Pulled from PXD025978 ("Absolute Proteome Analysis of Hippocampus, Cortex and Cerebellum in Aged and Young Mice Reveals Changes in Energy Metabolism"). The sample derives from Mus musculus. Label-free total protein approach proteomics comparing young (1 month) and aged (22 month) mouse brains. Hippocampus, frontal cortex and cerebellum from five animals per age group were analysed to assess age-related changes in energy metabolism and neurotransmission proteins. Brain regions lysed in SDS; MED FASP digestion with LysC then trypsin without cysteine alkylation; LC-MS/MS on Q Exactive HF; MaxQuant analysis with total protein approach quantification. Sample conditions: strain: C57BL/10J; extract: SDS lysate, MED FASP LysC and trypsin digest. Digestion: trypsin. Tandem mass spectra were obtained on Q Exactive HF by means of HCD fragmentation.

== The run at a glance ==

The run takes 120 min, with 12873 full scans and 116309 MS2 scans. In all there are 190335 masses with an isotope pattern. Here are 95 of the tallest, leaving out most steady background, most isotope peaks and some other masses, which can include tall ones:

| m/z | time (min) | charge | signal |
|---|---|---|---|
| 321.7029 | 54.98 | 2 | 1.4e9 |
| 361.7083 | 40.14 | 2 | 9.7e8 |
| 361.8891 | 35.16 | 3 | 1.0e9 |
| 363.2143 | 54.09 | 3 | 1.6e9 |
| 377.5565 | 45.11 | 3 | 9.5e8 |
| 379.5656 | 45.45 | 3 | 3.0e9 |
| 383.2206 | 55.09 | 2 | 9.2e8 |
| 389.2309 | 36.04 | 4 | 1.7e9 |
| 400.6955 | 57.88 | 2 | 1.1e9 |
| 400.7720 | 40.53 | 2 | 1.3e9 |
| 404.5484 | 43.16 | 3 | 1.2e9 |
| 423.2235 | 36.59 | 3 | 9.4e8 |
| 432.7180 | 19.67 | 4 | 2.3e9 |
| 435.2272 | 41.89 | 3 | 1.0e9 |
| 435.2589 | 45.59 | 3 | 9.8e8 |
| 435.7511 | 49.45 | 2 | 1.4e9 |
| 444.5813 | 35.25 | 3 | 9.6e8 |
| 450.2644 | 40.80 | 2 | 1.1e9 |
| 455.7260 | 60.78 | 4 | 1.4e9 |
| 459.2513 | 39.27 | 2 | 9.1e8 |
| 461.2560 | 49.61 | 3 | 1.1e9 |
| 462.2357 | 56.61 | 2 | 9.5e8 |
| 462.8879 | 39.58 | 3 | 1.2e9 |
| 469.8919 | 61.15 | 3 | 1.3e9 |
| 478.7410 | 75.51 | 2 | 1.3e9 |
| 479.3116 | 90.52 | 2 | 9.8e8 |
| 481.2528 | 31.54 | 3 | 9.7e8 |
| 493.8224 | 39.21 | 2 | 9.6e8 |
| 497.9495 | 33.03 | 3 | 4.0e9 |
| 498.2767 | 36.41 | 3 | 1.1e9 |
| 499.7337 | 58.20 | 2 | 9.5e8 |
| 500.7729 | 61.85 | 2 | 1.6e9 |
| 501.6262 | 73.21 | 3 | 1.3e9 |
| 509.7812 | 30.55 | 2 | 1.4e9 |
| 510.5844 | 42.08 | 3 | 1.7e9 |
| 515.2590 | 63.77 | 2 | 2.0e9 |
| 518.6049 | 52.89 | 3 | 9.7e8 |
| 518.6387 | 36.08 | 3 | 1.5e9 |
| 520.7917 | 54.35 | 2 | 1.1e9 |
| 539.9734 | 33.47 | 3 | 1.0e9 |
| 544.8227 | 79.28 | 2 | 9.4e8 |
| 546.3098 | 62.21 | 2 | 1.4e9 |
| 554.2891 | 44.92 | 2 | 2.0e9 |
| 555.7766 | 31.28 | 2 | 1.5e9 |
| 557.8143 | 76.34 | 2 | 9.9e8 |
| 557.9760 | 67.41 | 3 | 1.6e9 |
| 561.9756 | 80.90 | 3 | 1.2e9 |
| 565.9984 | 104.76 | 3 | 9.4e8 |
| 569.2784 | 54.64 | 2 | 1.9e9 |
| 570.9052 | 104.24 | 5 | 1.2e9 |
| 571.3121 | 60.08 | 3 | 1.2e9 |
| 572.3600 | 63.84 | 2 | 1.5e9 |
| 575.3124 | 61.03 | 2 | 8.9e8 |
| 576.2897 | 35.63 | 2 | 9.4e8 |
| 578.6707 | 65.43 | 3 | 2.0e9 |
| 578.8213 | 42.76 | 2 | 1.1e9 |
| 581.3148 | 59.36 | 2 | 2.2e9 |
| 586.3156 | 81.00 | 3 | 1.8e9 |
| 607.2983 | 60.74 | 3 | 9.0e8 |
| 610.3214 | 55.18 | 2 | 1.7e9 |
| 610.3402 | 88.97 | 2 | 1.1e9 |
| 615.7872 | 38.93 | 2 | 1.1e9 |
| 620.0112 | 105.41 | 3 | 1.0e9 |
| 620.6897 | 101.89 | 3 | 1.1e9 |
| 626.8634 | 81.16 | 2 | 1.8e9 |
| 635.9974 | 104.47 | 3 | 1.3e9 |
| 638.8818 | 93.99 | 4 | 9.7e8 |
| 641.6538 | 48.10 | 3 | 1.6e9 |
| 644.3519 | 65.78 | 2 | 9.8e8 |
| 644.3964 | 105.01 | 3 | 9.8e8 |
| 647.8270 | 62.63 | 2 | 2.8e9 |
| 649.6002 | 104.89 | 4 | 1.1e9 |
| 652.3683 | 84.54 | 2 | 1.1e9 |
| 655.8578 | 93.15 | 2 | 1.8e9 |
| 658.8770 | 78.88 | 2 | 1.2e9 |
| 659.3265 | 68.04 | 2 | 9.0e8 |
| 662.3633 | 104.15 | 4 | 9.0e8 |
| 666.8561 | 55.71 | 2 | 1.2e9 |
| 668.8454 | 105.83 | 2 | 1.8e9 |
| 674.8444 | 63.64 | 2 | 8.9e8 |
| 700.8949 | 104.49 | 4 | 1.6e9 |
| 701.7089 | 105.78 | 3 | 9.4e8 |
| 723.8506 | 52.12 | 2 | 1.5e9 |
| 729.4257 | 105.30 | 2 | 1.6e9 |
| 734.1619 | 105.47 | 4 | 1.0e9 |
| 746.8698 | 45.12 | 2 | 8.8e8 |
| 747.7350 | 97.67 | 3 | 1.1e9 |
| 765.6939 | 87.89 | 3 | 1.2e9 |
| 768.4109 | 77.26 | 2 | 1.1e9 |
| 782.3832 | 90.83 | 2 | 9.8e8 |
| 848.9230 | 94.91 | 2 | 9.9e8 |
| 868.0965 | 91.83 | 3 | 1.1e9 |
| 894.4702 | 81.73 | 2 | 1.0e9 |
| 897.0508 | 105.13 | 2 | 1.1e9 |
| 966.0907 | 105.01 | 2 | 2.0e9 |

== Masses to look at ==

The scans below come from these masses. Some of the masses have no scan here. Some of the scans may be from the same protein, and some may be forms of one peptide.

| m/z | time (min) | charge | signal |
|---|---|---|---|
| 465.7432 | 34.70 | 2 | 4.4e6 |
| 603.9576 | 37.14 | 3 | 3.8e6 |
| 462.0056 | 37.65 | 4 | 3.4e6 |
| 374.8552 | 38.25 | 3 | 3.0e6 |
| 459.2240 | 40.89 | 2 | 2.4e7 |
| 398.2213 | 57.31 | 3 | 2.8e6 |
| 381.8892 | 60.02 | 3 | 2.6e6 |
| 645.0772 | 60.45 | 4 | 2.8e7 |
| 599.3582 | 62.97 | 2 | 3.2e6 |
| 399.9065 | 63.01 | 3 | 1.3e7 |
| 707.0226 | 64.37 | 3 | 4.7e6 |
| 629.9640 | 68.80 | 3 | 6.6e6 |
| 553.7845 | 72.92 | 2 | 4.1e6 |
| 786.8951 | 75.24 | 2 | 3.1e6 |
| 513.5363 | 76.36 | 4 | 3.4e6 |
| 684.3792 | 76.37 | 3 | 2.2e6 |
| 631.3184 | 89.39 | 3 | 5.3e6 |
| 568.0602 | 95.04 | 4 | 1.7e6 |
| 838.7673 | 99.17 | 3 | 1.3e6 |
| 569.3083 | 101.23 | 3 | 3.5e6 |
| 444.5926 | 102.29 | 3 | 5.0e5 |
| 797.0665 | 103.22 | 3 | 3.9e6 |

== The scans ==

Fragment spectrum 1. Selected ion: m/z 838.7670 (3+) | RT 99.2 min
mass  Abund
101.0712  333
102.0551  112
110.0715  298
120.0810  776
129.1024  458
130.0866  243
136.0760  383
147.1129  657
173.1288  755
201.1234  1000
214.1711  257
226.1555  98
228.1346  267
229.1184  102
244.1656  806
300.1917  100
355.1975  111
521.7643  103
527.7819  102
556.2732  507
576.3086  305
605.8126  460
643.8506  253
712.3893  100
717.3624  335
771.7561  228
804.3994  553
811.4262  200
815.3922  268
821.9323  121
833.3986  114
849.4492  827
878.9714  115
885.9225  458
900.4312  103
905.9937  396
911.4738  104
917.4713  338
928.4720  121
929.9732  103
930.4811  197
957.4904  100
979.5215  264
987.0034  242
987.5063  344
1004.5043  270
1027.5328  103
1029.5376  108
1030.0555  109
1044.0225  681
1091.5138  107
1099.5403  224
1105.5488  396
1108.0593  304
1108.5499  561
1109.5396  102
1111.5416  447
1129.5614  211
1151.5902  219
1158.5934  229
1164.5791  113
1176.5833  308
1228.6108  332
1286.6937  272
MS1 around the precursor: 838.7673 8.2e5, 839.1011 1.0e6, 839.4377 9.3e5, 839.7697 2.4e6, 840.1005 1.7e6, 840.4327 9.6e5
Labelled peaks: 147.11 y1 | 244.17 y2 | 712.39 y6 | 815.39 y7 | 928.47 y8 | 821.93 y14(2+) | 929.97 y16(2+) | 987.00 y17(2+) | 1044.02 y18(2+) | 1108.06 y19(2+) | 201.12 b2 | 300.19 b3 | 129.10 y1-H2O | 130.09 y1-NH3 | 226.16 y2-H2O | 355.20 y3-H2O | 1099.54 y19-NH3(2+) | 173.13 a2 | 101.07 immonium Q | 102.06 immonium E | 120.08 immonium F | 930.48 y16(2+) isotope | 987.51 y17(2+) isotope
Sequences that fit: {"SLVQNNCLSRPNIFLCPEIEPK": 0.99}
Source protein: SWI/SNF complex subunit SMARCC2 (Smarcc2, Q6PDG5)

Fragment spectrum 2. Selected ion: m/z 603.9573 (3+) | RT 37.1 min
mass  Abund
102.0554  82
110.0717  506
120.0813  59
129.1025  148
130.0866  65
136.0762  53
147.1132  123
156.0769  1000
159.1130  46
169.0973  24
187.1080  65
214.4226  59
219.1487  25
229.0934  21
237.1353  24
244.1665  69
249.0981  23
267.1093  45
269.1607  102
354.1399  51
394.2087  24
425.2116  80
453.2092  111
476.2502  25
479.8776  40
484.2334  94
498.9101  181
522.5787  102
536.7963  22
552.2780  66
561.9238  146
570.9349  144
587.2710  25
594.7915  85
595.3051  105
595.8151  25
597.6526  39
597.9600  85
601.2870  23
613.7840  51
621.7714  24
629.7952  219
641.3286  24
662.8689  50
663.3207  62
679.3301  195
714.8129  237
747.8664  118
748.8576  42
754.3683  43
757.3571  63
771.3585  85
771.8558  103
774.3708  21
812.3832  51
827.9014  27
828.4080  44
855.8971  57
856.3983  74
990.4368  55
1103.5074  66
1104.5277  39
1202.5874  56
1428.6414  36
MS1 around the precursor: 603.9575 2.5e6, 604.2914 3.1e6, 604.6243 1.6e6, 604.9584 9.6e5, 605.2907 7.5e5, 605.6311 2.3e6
Labelled peaks: 156.08 y1 | 269.16 y2 | 601.29 y10(2+) | 629.80 y11(2+) | 679.33 y12(2+) | 747.87 y13(2+) | 498.91 y13(3+) | 812.38 y14(2+) | 855.90 y15(2+) | 570.93 y15(3+) | 187.11 b2 | 453.21 b4 | 552.28 b5 | 714.81 b13(2+) | 771.36 b14(2+) | 827.90 b15(2+) | 169.10 b2-H2O | 159.11 a2 | 425.21 a4 | 597.96 p-H2O(3+) | 237.14 internal HV | 249.10 internal EH-H2O | 267.11 internal EH | 354.14 internal SEH | 102.06 immonium E | 110.07 immonium H | 771.86 b14(2+) isotope | 828.41 b15(2+) isotope | 856.40 y15(2+) isotope
Sequences that fit: {"VSEHVGSRTQDECILH": 0.99}
Source protein: SWI/SNF complex subunit SMARCC2 (Smarcc2, Q6PDG5) (or a close relative)

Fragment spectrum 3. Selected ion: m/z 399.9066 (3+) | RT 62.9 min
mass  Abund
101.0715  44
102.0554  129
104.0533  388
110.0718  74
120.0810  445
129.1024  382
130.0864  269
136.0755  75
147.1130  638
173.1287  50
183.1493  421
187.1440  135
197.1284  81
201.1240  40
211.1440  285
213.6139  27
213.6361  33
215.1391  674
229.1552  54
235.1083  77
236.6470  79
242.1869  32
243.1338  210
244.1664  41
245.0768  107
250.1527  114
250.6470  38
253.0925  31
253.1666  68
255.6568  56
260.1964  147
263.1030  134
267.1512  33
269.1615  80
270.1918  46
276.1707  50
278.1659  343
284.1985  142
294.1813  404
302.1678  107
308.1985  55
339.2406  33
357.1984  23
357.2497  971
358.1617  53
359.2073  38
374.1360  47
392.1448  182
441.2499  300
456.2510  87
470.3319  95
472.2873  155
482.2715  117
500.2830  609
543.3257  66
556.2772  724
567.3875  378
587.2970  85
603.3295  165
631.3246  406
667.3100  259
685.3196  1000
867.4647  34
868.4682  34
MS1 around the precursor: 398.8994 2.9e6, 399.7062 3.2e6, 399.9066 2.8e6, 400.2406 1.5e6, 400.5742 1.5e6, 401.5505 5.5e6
Labelled peaks: 147.11 y1 | 260.20 y2 | 357.25 y3 | 470.33 y4 | 567.39 y5 | 284.20 y5(2+) | 270.19 b2 | 500.28 b4 | 250.65 b4(2+) | 631.32 b5 | 129.10 y1-H2O | 130.09 y1-NH3 | 242.19 y2-H2O | 339.24 y3-H2O | 456.25 y8-NH3(2+) | 253.17 b2-NH3 | 482.27 b4-H2O | 472.29 a4 | 603.33 a5 | 308.20 internal PLP | 102.06 immonium E | 104.05 immonium M
Sequences that fit: {"LRETMPLPLK": 0.99}
Source protein: Regulator of G-protein signaling 7-binding protein (Rgs7bp, Q8BQP9)

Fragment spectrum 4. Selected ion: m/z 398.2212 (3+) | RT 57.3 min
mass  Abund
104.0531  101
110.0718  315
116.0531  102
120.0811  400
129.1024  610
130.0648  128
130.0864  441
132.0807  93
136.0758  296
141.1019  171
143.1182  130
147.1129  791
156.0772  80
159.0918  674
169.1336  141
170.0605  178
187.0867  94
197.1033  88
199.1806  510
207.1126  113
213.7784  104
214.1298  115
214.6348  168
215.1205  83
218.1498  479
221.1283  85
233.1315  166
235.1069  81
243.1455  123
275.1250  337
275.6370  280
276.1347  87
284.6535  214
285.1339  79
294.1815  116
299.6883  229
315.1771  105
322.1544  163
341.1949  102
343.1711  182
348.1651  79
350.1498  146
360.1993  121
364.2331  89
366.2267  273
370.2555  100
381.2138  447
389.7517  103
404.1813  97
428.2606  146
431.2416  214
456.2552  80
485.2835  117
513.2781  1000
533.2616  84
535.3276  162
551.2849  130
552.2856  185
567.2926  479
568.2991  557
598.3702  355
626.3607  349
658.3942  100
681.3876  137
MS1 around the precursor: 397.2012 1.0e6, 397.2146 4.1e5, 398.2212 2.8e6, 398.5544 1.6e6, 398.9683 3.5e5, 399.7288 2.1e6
Labelled peaks: 147.11 y1 | 218.15 y2 | 381.21 y3 | 567.29 y4 | 214.13 b2 | 343.17 b3 | 456.26 b4 | 513.28 b5 | 626.36 b6 | 129.10 y1-H2O | 130.09 y1-NH3 | 275.64 y4-NH3(2+) | 197.10 b2-NH3 | 315.18 a3 | 428.26 a4 | 485.28 a5 | 598.37 a6 | 207.11 internal YA-CO | 235.11 internal YA | 322.15 internal WY-CO | 350.15 internal WY | 136.08 immonium Y | 159.09 immonium W
Sequences that fit: {"GREIGLWYAK": 0.99}
Source protein: ATP-dependent DNA/RNA helicase DHX36 (Dhx36, Q8VHK9)

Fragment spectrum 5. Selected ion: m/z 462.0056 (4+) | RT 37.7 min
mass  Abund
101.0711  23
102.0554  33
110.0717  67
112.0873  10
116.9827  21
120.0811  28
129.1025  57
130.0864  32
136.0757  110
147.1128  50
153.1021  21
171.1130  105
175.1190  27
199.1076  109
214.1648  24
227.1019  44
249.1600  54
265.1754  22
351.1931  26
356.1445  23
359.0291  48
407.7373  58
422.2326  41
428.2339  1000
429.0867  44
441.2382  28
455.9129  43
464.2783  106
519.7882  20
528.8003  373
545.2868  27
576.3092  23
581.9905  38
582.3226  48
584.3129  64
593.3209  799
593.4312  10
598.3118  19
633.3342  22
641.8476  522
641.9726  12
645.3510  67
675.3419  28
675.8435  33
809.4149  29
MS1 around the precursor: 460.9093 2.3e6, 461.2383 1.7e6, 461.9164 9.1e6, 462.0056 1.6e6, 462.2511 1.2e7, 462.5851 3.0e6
Labelled peaks: 147.11 y1 | 581.99 y14(3+) | 675.34 b11(2+) | 129.10 y1-H2O | 130.09 y1-NH3 | 101.07 immonium Q | 102.06 immonium E | 110.07 immonium H | 112.09 immonium R-NH3 | 136.08 immonium Y | 582.32 y14(3+) isotope | 675.84 b11(2+) isotope
Sequences that fit: {"TSRVLQYRSEEIHVK": 0.60}
Source protein: Intermembrane lipid transfer protein VPS13C (Vps13c, Q8BX70), if the peptide is right

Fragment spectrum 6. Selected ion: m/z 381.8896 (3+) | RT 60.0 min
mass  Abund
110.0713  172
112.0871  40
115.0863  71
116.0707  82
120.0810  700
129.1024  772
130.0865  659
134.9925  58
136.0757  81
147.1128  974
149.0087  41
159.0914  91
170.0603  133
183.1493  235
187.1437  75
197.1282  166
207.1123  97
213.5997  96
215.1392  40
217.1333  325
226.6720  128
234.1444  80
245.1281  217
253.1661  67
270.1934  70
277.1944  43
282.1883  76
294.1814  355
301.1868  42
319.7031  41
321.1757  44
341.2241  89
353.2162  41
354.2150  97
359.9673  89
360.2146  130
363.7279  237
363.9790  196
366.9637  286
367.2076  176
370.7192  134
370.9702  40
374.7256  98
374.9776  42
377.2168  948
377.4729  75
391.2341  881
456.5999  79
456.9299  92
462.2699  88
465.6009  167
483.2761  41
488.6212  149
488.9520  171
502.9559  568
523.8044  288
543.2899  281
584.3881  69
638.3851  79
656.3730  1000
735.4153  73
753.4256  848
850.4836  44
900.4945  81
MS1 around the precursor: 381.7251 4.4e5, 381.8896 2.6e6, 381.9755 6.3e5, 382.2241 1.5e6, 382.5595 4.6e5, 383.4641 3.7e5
Labelled peaks: 147.11 y1 | 294.18 y2 | 391.23 y3 | 523.80 y9(2+) | 319.70 b6(2+) | 753.43 b7 | 377.22 b7(2+) | 850.48 b8 | 129.10 y1-H2O | 130.09 y1-NH3 | 282.19 b5-H2O(2+) | 735.42 b7-H2O | 183.15 a2 | 187.14 internal IT-CO | 197.13 internal IT-H2O | 215.14 internal IT | 217.13 internal PF-CO | 245.13 internal PF | 270.19 internal LR | 112.09 immonium R-NH3 | 120.08 immonium F
Sequences that fit: {"PLRITGDPFK": 0.99}
Source protein: Far upstream element (FUSE) binding protein 3 (Fubp3, Q3TIX6)

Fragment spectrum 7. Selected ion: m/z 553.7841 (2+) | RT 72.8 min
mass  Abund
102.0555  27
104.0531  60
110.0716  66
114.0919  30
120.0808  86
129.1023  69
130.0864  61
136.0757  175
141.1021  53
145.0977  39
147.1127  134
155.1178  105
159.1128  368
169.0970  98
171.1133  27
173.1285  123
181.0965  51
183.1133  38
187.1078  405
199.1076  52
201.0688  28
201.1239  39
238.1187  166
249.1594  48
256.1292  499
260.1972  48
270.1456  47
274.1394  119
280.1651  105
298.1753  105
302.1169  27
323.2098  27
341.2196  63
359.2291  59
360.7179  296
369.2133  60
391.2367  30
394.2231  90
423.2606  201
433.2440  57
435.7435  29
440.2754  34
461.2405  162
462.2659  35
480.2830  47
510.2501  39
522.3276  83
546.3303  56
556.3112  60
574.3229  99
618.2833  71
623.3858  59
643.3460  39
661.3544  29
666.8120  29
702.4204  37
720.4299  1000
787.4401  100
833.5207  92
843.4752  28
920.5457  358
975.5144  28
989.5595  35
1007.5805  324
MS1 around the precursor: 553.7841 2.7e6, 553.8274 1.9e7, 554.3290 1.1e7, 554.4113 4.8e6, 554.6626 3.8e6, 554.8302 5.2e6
Labelled peaks: 147.11 y1 | 462.27 y4 | 787.44 y7 | 394.22 y7(2+) | 975.51 y9 | 129.10 y1-H2O | 130.09 y1-NH3 | 435.74 y8-H2O(2+) | 201.07 b2-H2O | 302.12 b3-H2O | 102.06 immonium E | 104.05 immonium M
Sequences that fit: {"MSTPVEVLCK": 0.90}
Source protein: Casein kinase I isoform alpha (Csnk1a1, Q8BK63)
Another precursor seems to contribute: VSSLPTVYLK [z=2] - 187.11 b2 | 260.20 y2 | 274.14 b3 | 423.26 y3 | 522.33 y4 | 720.43 y6 | 920.55 y8 | 1007.58 y9

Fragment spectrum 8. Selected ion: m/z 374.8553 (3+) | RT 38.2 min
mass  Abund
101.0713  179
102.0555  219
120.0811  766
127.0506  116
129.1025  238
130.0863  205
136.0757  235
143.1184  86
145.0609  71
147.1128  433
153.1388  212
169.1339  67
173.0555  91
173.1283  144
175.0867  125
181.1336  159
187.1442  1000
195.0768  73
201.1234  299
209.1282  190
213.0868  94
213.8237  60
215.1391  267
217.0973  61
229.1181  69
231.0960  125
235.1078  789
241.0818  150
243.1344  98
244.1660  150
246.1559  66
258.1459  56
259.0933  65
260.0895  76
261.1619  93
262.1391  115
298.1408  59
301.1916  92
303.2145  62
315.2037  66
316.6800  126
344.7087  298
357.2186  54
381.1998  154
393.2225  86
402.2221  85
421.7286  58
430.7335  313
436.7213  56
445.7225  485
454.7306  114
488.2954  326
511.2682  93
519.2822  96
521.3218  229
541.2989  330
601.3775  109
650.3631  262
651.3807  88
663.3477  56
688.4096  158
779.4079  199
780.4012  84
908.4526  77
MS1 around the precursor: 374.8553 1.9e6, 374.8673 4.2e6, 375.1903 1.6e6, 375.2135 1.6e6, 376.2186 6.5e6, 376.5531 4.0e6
Labelled peaks: 147.11 y1 | 488.30 y5 | 601.38 y6 | 301.19 y6(2+) | 688.41 y7 | 344.71 y7(2+) | 402.22 y8(2+) | 430.73 y9(2+) | 129.10 y1-H2O | 130.09 y1-NH3 | 421.73 y9-H2O(2+) | 235.11 a2 | 260.09 internal GDS | 120.08 immonium F
Sequences that fit: {"DFGDSLARGGK": 0.99}
Source protein: Intermembrane lipid transfer protein VPS13C (Vps13c, Q8BX70)
Another precursor seems to contribute: TLEEEFARK [z=3] - 215.14 b2 | 303.21 y2 | 521.32 y4 | 650.36 y5 | 779.41 y6 | 908.45 y7

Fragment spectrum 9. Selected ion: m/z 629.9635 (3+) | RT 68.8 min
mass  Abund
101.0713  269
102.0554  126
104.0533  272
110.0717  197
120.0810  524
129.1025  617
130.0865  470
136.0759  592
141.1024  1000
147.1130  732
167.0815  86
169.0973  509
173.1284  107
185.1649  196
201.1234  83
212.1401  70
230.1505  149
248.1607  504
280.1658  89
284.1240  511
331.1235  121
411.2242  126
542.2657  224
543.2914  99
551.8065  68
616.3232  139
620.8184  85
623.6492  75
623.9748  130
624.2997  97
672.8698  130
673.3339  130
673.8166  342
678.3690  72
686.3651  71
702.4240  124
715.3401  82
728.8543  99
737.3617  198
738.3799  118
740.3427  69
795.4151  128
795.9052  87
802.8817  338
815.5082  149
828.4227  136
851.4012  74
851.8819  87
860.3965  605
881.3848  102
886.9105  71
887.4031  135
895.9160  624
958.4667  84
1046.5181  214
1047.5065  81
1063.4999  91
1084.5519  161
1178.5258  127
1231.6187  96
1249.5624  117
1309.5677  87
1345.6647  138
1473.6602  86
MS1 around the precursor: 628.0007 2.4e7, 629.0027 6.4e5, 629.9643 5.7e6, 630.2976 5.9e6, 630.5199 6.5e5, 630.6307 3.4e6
Labelled peaks: 147.11 y1 | 248.16 y2 | 411.22 y3 | 542.27 y4 | 1084.55 y9 | 1231.62 y10 | 1345.66 y11 | 673.33 y11(2+) | 737.36 y12(2+) | 802.88 y13(2+) | 860.40 y14(2+) | 895.92 y15(2+) | 169.10 b2 | 284.12 b3 | 673.82 b12(2+) | 129.10 y1-H2O | 130.09 y1-NH3 | 230.15 y2-H2O | 728.85 y12-NH3(2+) | 851.88 y14-NH3(2+) | 886.91 y15-H2O(2+) | 887.40 y15-NH3(2+) | 141.10 a2 | 101.07 immonium Q | 104.05 immonium M | 120.08 immonium F | 136.08 immonium Y
Sequences that fit: {"PADMQNFGLRTDMYTK": 0.99}
Source protein: SWI/SNF complex subunit SMARCC2 (Smarcc2, Q6PDG5)

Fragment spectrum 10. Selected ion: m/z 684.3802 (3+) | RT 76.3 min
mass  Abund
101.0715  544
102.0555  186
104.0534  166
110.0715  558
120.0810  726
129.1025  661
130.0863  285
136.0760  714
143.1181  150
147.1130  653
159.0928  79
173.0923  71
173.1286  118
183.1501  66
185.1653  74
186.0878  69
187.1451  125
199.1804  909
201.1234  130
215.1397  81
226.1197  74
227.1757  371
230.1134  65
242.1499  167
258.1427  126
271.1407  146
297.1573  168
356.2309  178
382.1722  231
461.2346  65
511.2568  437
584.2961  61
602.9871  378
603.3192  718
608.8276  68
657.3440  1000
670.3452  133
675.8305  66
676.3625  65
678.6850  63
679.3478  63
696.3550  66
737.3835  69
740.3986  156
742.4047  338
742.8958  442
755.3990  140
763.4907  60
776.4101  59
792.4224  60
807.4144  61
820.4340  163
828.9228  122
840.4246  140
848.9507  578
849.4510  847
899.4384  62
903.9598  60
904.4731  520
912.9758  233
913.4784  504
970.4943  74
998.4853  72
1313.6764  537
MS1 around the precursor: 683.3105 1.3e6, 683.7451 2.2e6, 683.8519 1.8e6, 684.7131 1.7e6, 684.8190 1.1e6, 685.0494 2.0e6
Labelled peaks: 147.11 y1 | 461.23 y4 | 1313.68 y10 | 657.34 y10(2+) | 742.40 y12(2+) | 820.43 y14(2+) | 848.95 y15(2+) | 912.98 y16(2+) | 227.18 b2 | 129.10 y1-H2O | 130.09 y1-NH3 | 258.14 y2-H2O | 840.42 y15-NH3(2+) | 903.96 y16-H2O(2+) | 904.47 y16-NH3(2+) | 199.18 a2 | 186.09 internal QG | 242.15 internal LQ | 271.14 internal GGVG | 101.07 immonium Q | 102.06 immonium E | 110.07 immonium H | 136.08 immonium Y | 159.09 immonium W | 849.45 y15(2+) isotope | 913.48 y16(2+) isotope
Sequences that fit: {"ILQGGVGIPHIRWYGQEK": 0.90}
Source protein: Casein kinase I isoform alpha (Csnk1a1, Q8BK63)

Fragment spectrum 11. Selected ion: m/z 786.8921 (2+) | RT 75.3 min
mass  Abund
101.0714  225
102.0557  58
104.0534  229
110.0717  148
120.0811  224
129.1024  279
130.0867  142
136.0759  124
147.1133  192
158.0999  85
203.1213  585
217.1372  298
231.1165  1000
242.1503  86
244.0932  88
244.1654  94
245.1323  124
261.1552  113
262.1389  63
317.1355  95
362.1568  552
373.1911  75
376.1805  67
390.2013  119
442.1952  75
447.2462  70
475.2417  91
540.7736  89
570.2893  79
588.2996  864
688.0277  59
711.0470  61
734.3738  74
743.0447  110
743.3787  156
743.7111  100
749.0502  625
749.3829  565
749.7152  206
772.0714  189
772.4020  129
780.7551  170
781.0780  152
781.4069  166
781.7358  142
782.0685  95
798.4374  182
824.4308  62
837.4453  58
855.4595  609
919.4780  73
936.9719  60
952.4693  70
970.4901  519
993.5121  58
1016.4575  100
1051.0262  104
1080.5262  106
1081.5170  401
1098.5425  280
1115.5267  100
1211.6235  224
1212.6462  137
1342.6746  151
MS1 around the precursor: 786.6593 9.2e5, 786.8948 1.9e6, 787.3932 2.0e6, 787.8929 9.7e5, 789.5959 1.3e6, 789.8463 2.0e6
Labelled peaks: 147.11 y1 | 262.14 y2 | 390.20 y4 | 588.30 y6 | 798.44 y8 | 855.46 y9 | 970.49 y10 | 1098.54 y11 | 1211.62 y12 | 1342.67 y13 | 231.12 b2 | 362.16 b3 | 475.24 b4 | 129.10 y1-H2O | 130.09 y1-NH3 | 570.29 y6-H2O | 781.41 y8-NH3 | 837.45 y9-H2O | 952.47 y10-H2O | 1080.53 y11-H2O | 1081.52 y11-NH3 | 540.77 y11-H2O(2+) | 203.12 a2 | 447.25 a4 | 217.14 internal MI-CO | 242.15 internal IQ | 244.09 internal QD | 245.13 internal MI | 373.19 internal MIQ | 442.20 internal PTGAD | 101.07 immonium Q | 104.05 immonium M
Sequences that fit: {"MVMIQDGPLPTGADK": 0.99}
Source protein: Far upstream element (FUSE) binding protein 3 (Fubp3, Q3TIX6)

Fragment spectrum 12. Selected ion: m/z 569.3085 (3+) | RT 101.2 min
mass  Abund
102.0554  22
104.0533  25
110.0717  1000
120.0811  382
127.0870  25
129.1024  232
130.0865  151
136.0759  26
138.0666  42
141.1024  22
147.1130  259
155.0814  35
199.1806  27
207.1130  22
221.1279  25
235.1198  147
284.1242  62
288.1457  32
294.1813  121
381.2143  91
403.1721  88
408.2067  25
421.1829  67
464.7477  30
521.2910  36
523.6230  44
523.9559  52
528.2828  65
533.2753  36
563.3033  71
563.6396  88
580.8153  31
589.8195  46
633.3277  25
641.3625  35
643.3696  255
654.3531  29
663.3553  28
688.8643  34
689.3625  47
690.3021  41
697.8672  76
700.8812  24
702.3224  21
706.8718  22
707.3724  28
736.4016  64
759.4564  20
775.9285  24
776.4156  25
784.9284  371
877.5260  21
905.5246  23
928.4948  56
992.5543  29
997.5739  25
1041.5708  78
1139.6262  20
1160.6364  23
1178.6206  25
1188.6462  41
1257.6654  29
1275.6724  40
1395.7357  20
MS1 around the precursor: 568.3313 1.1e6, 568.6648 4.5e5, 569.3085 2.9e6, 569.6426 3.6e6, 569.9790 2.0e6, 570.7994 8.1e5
Labelled peaks: 147.11 y1 | 294.18 y2 | 381.21 y3 | 528.28 y4 | 641.36 y5 | 643.37 y10(2+) | 700.88 y11(2+) | 736.40 y12(2+) | 784.93 y13(2+) | 523.62 y13(3+) | 235.12 b2 | 421.18 b4 | 533.28 b9(2+) | 589.82 b10(2+) | 663.36 b11(2+) | 706.87 b12(2+) | 129.10 y1-H2O | 130.09 y1-NH3 | 775.93 y13-H2O(2+) | 776.42 y13-NH3(2+) | 288.15 b3-H2O | 403.17 b4-H2O | 580.82 b10-H2O(2+) | 654.35 b11-H2O(2+) | 697.87 b12-H2O(2+) | 563.30 p-H2O(3+) | 284.12 internal PAD | 702.32 internal PADFRD | 110.07 immonium H | 120.08 immonium F | 523.96 y13(3+) isotope | 563.64 p-H2O(3+) isotope | 707.37 b12(2+) isotope
Sequences that fit: {"HPADFRDIILFSFK": 0.99}
Source protein: Intermembrane lipid transfer protein VPS13C (Vps13c, Q8BX70)

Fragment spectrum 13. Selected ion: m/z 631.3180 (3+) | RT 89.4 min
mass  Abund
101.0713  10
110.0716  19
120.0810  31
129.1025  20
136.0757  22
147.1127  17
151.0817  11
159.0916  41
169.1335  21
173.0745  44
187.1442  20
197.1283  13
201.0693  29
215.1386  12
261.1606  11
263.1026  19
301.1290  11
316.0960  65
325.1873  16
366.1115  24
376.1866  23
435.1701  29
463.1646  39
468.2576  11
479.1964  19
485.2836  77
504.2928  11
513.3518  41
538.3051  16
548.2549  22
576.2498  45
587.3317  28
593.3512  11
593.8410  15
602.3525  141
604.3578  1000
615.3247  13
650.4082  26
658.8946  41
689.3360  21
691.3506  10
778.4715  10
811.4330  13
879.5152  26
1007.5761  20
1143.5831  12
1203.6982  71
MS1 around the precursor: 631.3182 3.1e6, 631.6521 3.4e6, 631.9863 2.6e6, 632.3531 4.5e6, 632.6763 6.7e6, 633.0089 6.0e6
Labelled peaks: 147.11 y1 | 187.14 y3(2+) | 811.43 y7 | 1143.58 y10 | 689.34 y12(2+) | 215.14 b2 | 129.10 y1-H2O | 197.13 b2-H2O | 110.07 immonium H | 120.08 immonium F | 136.08 immonium Y | 159.09 immonium W
Sequences that fit: {"LTWNYAANFGEHDLLK": 0.90}
Source protein: Intermembrane lipid transfer protein VPS13C (Vps13c, Q8BX70)

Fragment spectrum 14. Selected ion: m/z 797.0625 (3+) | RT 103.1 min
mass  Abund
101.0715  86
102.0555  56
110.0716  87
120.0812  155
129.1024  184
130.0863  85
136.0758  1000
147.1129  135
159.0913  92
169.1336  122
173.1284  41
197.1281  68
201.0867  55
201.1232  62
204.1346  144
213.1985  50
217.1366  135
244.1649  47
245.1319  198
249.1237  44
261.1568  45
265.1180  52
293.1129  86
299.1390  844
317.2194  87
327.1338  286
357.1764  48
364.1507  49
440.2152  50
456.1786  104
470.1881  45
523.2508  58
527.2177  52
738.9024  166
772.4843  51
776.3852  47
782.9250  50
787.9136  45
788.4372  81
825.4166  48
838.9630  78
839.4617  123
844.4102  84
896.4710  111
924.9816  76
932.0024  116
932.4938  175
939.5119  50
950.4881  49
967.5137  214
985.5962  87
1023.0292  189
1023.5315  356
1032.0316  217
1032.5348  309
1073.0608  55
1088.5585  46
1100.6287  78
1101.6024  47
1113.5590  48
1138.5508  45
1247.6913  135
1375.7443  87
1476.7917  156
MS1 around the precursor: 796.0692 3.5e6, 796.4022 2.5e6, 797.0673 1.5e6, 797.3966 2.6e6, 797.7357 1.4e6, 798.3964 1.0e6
Labelled peaks: 147.11 y1 | 204.13 y2 | 317.22 y3 | 772.48 y6 | 985.60 y8 | 1100.63 y9 | 1247.69 y10 | 1375.74 y11 | 1476.79 y12 | 738.90 y12(2+) | 788.44 y13(2+) | 838.96 y14(2+) | 896.47 y15(2+) | 932.00 y16(2+) | 967.51 y17(2+) | 1032.03 y18(2+) | 1113.56 y19(2+) | 327.13 b2 | 456.18 b3 | 527.22 b4 | 129.10 y1-H2O | 130.09 y1-NH3 | 1023.03 y18-H2O(2+) | 1023.53 y18-NH3(2+) | 299.14 a2 | 173.13 internal TV-CO | 201.09 internal EA | 201.12 internal TV | 265.12 internal YE-CO | 293.11 internal YE | 364.15 internal YEA | 101.07 immonium Q | 102.06 immonium E | 120.08 immonium F | 136.08 immonium Y | 159.09 immonium W | 839.46 y14(2+) isotope | 1032.53 y18(2+) isotope
Sequences that fit: {"YYEAADTVTQFDNVRLWLGK": 0.90}
Source protein: SWI/SNF complex subunit SMARCC2 (Smarcc2, Q6PDG5)

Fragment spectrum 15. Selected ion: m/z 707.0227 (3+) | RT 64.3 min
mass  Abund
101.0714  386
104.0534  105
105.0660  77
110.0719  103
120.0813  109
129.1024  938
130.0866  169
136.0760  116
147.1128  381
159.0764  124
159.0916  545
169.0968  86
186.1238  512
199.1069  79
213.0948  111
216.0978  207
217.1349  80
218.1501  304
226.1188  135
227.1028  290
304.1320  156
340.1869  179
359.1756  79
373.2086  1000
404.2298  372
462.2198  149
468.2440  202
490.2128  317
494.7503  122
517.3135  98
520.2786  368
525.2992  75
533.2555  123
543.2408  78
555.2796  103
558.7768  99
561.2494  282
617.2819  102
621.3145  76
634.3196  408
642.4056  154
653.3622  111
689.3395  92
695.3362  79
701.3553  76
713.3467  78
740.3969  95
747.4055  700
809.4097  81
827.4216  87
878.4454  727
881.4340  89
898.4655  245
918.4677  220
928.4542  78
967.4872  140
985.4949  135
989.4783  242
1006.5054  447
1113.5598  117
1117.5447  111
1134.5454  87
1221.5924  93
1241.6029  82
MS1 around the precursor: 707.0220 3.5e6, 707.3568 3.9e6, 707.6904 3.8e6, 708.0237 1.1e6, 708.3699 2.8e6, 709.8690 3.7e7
Labelled peaks: 147.11 y1 | 373.21 y3 | 520.28 y4 | 634.32 y5 | 747.41 y6 | 878.45 y7 | 1006.51 y8 | 1221.59 y10 | 186.12 b2 | 525.30 b5 | 653.36 b6 | 740.40 b7 | 827.42 b8 | 898.47 b9 | 985.49 b10 | 1113.56 b11 | 1241.60 b12 | 621.31 b12(2+) | 129.10 y1-H2O | 130.09 y1-NH3 | 989.48 y8-NH3 | 494.75 y8-H2O(2+) | 1117.54 y9-NH3 | 558.78 y9-H2O(2+) | 169.10 b2-NH3 | 809.41 b8-H2O | 881.43 b9-NH3 | 701.36 p-NH3(3+) | 159.08 internal SA | 199.11 internal PE-CO | 216.10 internal QS | 227.10 internal PE | 340.19 internal PEL | 359.18 internal MLN | 468.24 internal PELQ | 555.28 internal PELQS | 101.07 immonium Q | 104.05 immonium M | 120.08 immonium F
Sequences that fit: {"GKPELQSSASQQMLNFPEK": 0.99}
Source protein: a variant or close relative of SWI/SNF complex subunit SMARCC2 (Smarcc2, Q6PDG5)

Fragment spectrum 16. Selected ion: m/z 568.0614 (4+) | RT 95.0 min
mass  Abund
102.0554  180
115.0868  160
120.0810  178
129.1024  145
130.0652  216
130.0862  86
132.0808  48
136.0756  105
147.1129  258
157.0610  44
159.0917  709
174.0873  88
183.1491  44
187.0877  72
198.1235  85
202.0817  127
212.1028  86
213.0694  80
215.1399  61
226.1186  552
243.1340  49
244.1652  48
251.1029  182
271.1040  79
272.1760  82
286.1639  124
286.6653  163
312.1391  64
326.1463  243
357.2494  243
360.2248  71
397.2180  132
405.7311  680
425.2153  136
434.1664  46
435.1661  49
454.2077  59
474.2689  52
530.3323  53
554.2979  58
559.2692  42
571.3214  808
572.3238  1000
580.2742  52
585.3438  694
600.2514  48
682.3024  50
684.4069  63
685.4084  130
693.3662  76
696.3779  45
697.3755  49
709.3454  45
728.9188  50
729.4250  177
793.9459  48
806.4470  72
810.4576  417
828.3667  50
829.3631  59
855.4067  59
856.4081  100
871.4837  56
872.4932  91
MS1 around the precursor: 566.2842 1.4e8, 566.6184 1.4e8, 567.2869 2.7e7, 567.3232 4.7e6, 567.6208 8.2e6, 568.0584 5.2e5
Labelled peaks: 147.11 y1 | 530.33 y6 | 856.41 b8 | 129.10 y1-H2O | 130.09 y1-NH3 | 102.06 immonium E
Sequences that fit: {"VERDIGEGNLSTAAAAALAAAAVK": 0.60}
Source protein: SWI/SNF complex subunit SMARCC2 (Smarcc2, Q6PDG5), if the peptide is right

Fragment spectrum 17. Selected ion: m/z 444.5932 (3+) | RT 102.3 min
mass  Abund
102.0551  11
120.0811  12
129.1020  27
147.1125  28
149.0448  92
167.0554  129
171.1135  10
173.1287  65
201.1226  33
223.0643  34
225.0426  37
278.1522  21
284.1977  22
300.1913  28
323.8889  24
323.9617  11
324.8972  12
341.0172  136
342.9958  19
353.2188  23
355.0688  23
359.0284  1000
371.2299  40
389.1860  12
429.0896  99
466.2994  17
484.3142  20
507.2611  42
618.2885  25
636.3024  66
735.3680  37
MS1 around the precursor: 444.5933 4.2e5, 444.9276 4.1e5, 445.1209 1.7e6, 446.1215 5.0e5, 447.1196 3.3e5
Labelled peaks: 147.11 y1 | 278.15 y2 | 507.26 y4 | 636.30 y5 | 735.37 y6 | 201.12 b2 | 300.19 b3 | 371.23 b4 | 484.31 b5 | 129.10 y1-H2O | 389.19 y3-NH3 | 618.29 y5-H2O | 353.22 b4-H2O | 466.30 b5-H2O | 173.13 a2 | 284.20 internal LVA | 102.06 immonium E
Sequences that fit: {"SLVALLVETQMK": 0.99}
Source protein: SWI/SNF complex subunit SMARCC2 (Smarcc2, Q6PDG5) (or a close relative)

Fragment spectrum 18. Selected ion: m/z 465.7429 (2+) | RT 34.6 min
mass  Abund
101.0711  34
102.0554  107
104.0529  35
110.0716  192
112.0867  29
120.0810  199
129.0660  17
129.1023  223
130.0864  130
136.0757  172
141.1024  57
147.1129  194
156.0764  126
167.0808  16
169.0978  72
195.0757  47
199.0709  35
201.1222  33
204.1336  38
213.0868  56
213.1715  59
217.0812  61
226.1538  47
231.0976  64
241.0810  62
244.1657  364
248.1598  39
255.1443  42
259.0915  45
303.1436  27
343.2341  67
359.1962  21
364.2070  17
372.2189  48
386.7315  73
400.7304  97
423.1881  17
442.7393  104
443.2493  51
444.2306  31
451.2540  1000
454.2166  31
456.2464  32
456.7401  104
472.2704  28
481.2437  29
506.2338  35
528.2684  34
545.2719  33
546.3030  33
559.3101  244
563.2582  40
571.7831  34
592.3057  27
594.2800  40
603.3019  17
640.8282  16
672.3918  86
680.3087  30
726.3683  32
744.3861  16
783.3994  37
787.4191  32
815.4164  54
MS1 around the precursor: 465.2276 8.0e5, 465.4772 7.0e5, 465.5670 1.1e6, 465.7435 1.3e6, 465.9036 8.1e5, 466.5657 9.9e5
Labelled peaks: 147.11 y1 | 244.17 y2 | 343.23 y3 | 559.31 y5 | 672.39 y6 | 259.09 b2 | 129.10 y1-H2O | 130.09 y1-NH3 | 226.15 y2-H2O | 241.08 b2-H2O | 102.06 a1 | 231.10 a2 | 456.74 p-H2O(2+)
Sequences that fit: {"EEISEVPK": 0.99}
Source protein: SWI/SNF complex subunit SMARCC2 (Smarcc2, Q6PDG5)

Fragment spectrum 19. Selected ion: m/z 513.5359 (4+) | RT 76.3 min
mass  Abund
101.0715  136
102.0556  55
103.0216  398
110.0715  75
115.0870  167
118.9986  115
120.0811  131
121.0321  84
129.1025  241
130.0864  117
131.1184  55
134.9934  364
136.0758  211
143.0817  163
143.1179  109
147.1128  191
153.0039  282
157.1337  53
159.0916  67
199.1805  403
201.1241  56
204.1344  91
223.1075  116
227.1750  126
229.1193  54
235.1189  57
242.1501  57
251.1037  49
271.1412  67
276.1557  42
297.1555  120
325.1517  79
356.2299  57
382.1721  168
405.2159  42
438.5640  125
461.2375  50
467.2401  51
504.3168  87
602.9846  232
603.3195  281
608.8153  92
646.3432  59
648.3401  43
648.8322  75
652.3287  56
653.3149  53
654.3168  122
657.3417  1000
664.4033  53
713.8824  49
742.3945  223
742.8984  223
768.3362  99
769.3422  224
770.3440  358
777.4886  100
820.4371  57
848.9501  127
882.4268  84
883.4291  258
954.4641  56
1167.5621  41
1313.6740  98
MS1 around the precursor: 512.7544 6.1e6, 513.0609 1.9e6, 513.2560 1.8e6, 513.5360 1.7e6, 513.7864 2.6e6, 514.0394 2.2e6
Same neutral mass as scan 10, at another charge and at about the same time. Recurring here: scan 10's b2, y1, y4, y10, y10(2+), y12(2+), y14(2+) and y15(2+).
Labelled peaks: 147.11 y1 | 276.16 y2 | 461.24 y4 | 608.82 y9(2+) | 1313.67 y10 | 657.34 y10(2+) | 438.56 y10(3+) | 713.88 y11(2+) | 742.39 y12(2+) | 820.44 y14(2+) | 848.95 y15(2+) | 227.18 b2 | 129.10 y1-H2O | 130.09 y1-NH3 | 648.34 y10-H2O(2+) | 648.83 y10-NH3(2+) | 199.18 a2 | 271.14 internal GGVG | 101.07 immonium Q | 102.06 immonium E | 110.07 immonium H | 136.08 immonium Y | 159.09 immonium W | 742.90 y12(2+) isotope
Sequences that fit: {"ILQGGVGIPHIRWYGQEK": 0.99}
Source protein: Casein kinase I isoform alpha (Csnk1a1, Q8BK63)

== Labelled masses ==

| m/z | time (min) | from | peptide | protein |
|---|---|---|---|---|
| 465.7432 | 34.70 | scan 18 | EEISEVPK | Smarcc2 |
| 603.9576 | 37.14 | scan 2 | VSEHVGSRTQDECILH | Smarcc2 (or a close relative) |
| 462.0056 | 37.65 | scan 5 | TSRVLQYRSEEIHVK (uncertain) | Vps13c, if the peptide is right |
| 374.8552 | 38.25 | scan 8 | DFGDSLARGGK | Vps13c |
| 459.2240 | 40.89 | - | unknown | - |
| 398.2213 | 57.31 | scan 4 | GREIGLWYAK | Dhx36 |
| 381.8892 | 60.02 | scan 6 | PLRITGDPFK | Fubp3 |
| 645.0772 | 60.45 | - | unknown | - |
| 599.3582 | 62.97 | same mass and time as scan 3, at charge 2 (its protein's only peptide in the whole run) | LRETMPLPLK | Rgs7bp (rests on one peptide) |
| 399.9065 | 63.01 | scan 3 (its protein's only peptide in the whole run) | LRETMPLPLK | Rgs7bp (rests on one peptide) |
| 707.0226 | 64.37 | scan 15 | GKPELQSSASQQMLNFPEK | a variant or close relative of Smarcc2 |
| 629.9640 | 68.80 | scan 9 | PADMQNFGLRTDMYTK | Smarcc2 |
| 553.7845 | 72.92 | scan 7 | MSTPVEVLCK | Csnk1a1 |
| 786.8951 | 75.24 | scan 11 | MVMIQDGPLPTGADK | Fubp3 |
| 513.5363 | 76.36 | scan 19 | ILQGGVGIPHIRWYGQEK | Csnk1a1 |
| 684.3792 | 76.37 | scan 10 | ILQGGVGIPHIRWYGQEK | Csnk1a1 |
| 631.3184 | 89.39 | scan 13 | LTWNYAANFGEHDLLK | Vps13c |
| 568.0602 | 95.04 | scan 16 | VERDIGEGNLSTAAAAALAAAAVK (uncertain) | Smarcc2, if the peptide is right |
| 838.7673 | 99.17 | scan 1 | SLVQNNCLSRPNIFLCPEIEPK | Smarcc2 |
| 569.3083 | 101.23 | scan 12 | HPADFRDIILFSFK | Vps13c |
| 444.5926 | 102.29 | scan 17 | SLVALLVETQMK | Smarcc2 (or a close relative) |
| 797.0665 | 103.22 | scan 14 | YYEAADTVTQFDNVRLWLGK | Smarcc2 |

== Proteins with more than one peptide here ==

- Scans 1, 2, 9, 14, 15, 17 and 18: 7 peptides of SWI/SNF complex subunit SMARCC2 (Smarcc2, Q6PDG5) or of its close relatives. Scan 16 may belong here too.
- Scans 6 and 11: 2 peptides of Far upstream element (FUSE) binding protein 3 (Fubp3, Q3TIX6). These scans cover residues 196-220 of its 575 residues.
- Scans 7, 10 and 19: 2 peptides of Casein kinase I isoform alpha (Csnk1a1, Q8BK63). These scans cover residues 66-83 and 241-250 of its 337 residues.
- Scans 8, 12 and 13: 3 peptides of Intermembrane lipid transfer protein VPS13C (Vps13c, Q8BX70). These scans cover residues 2788-2801, 3015-3030 and 3507-3517 of its 3748 residues. Scan 5 may belong here too.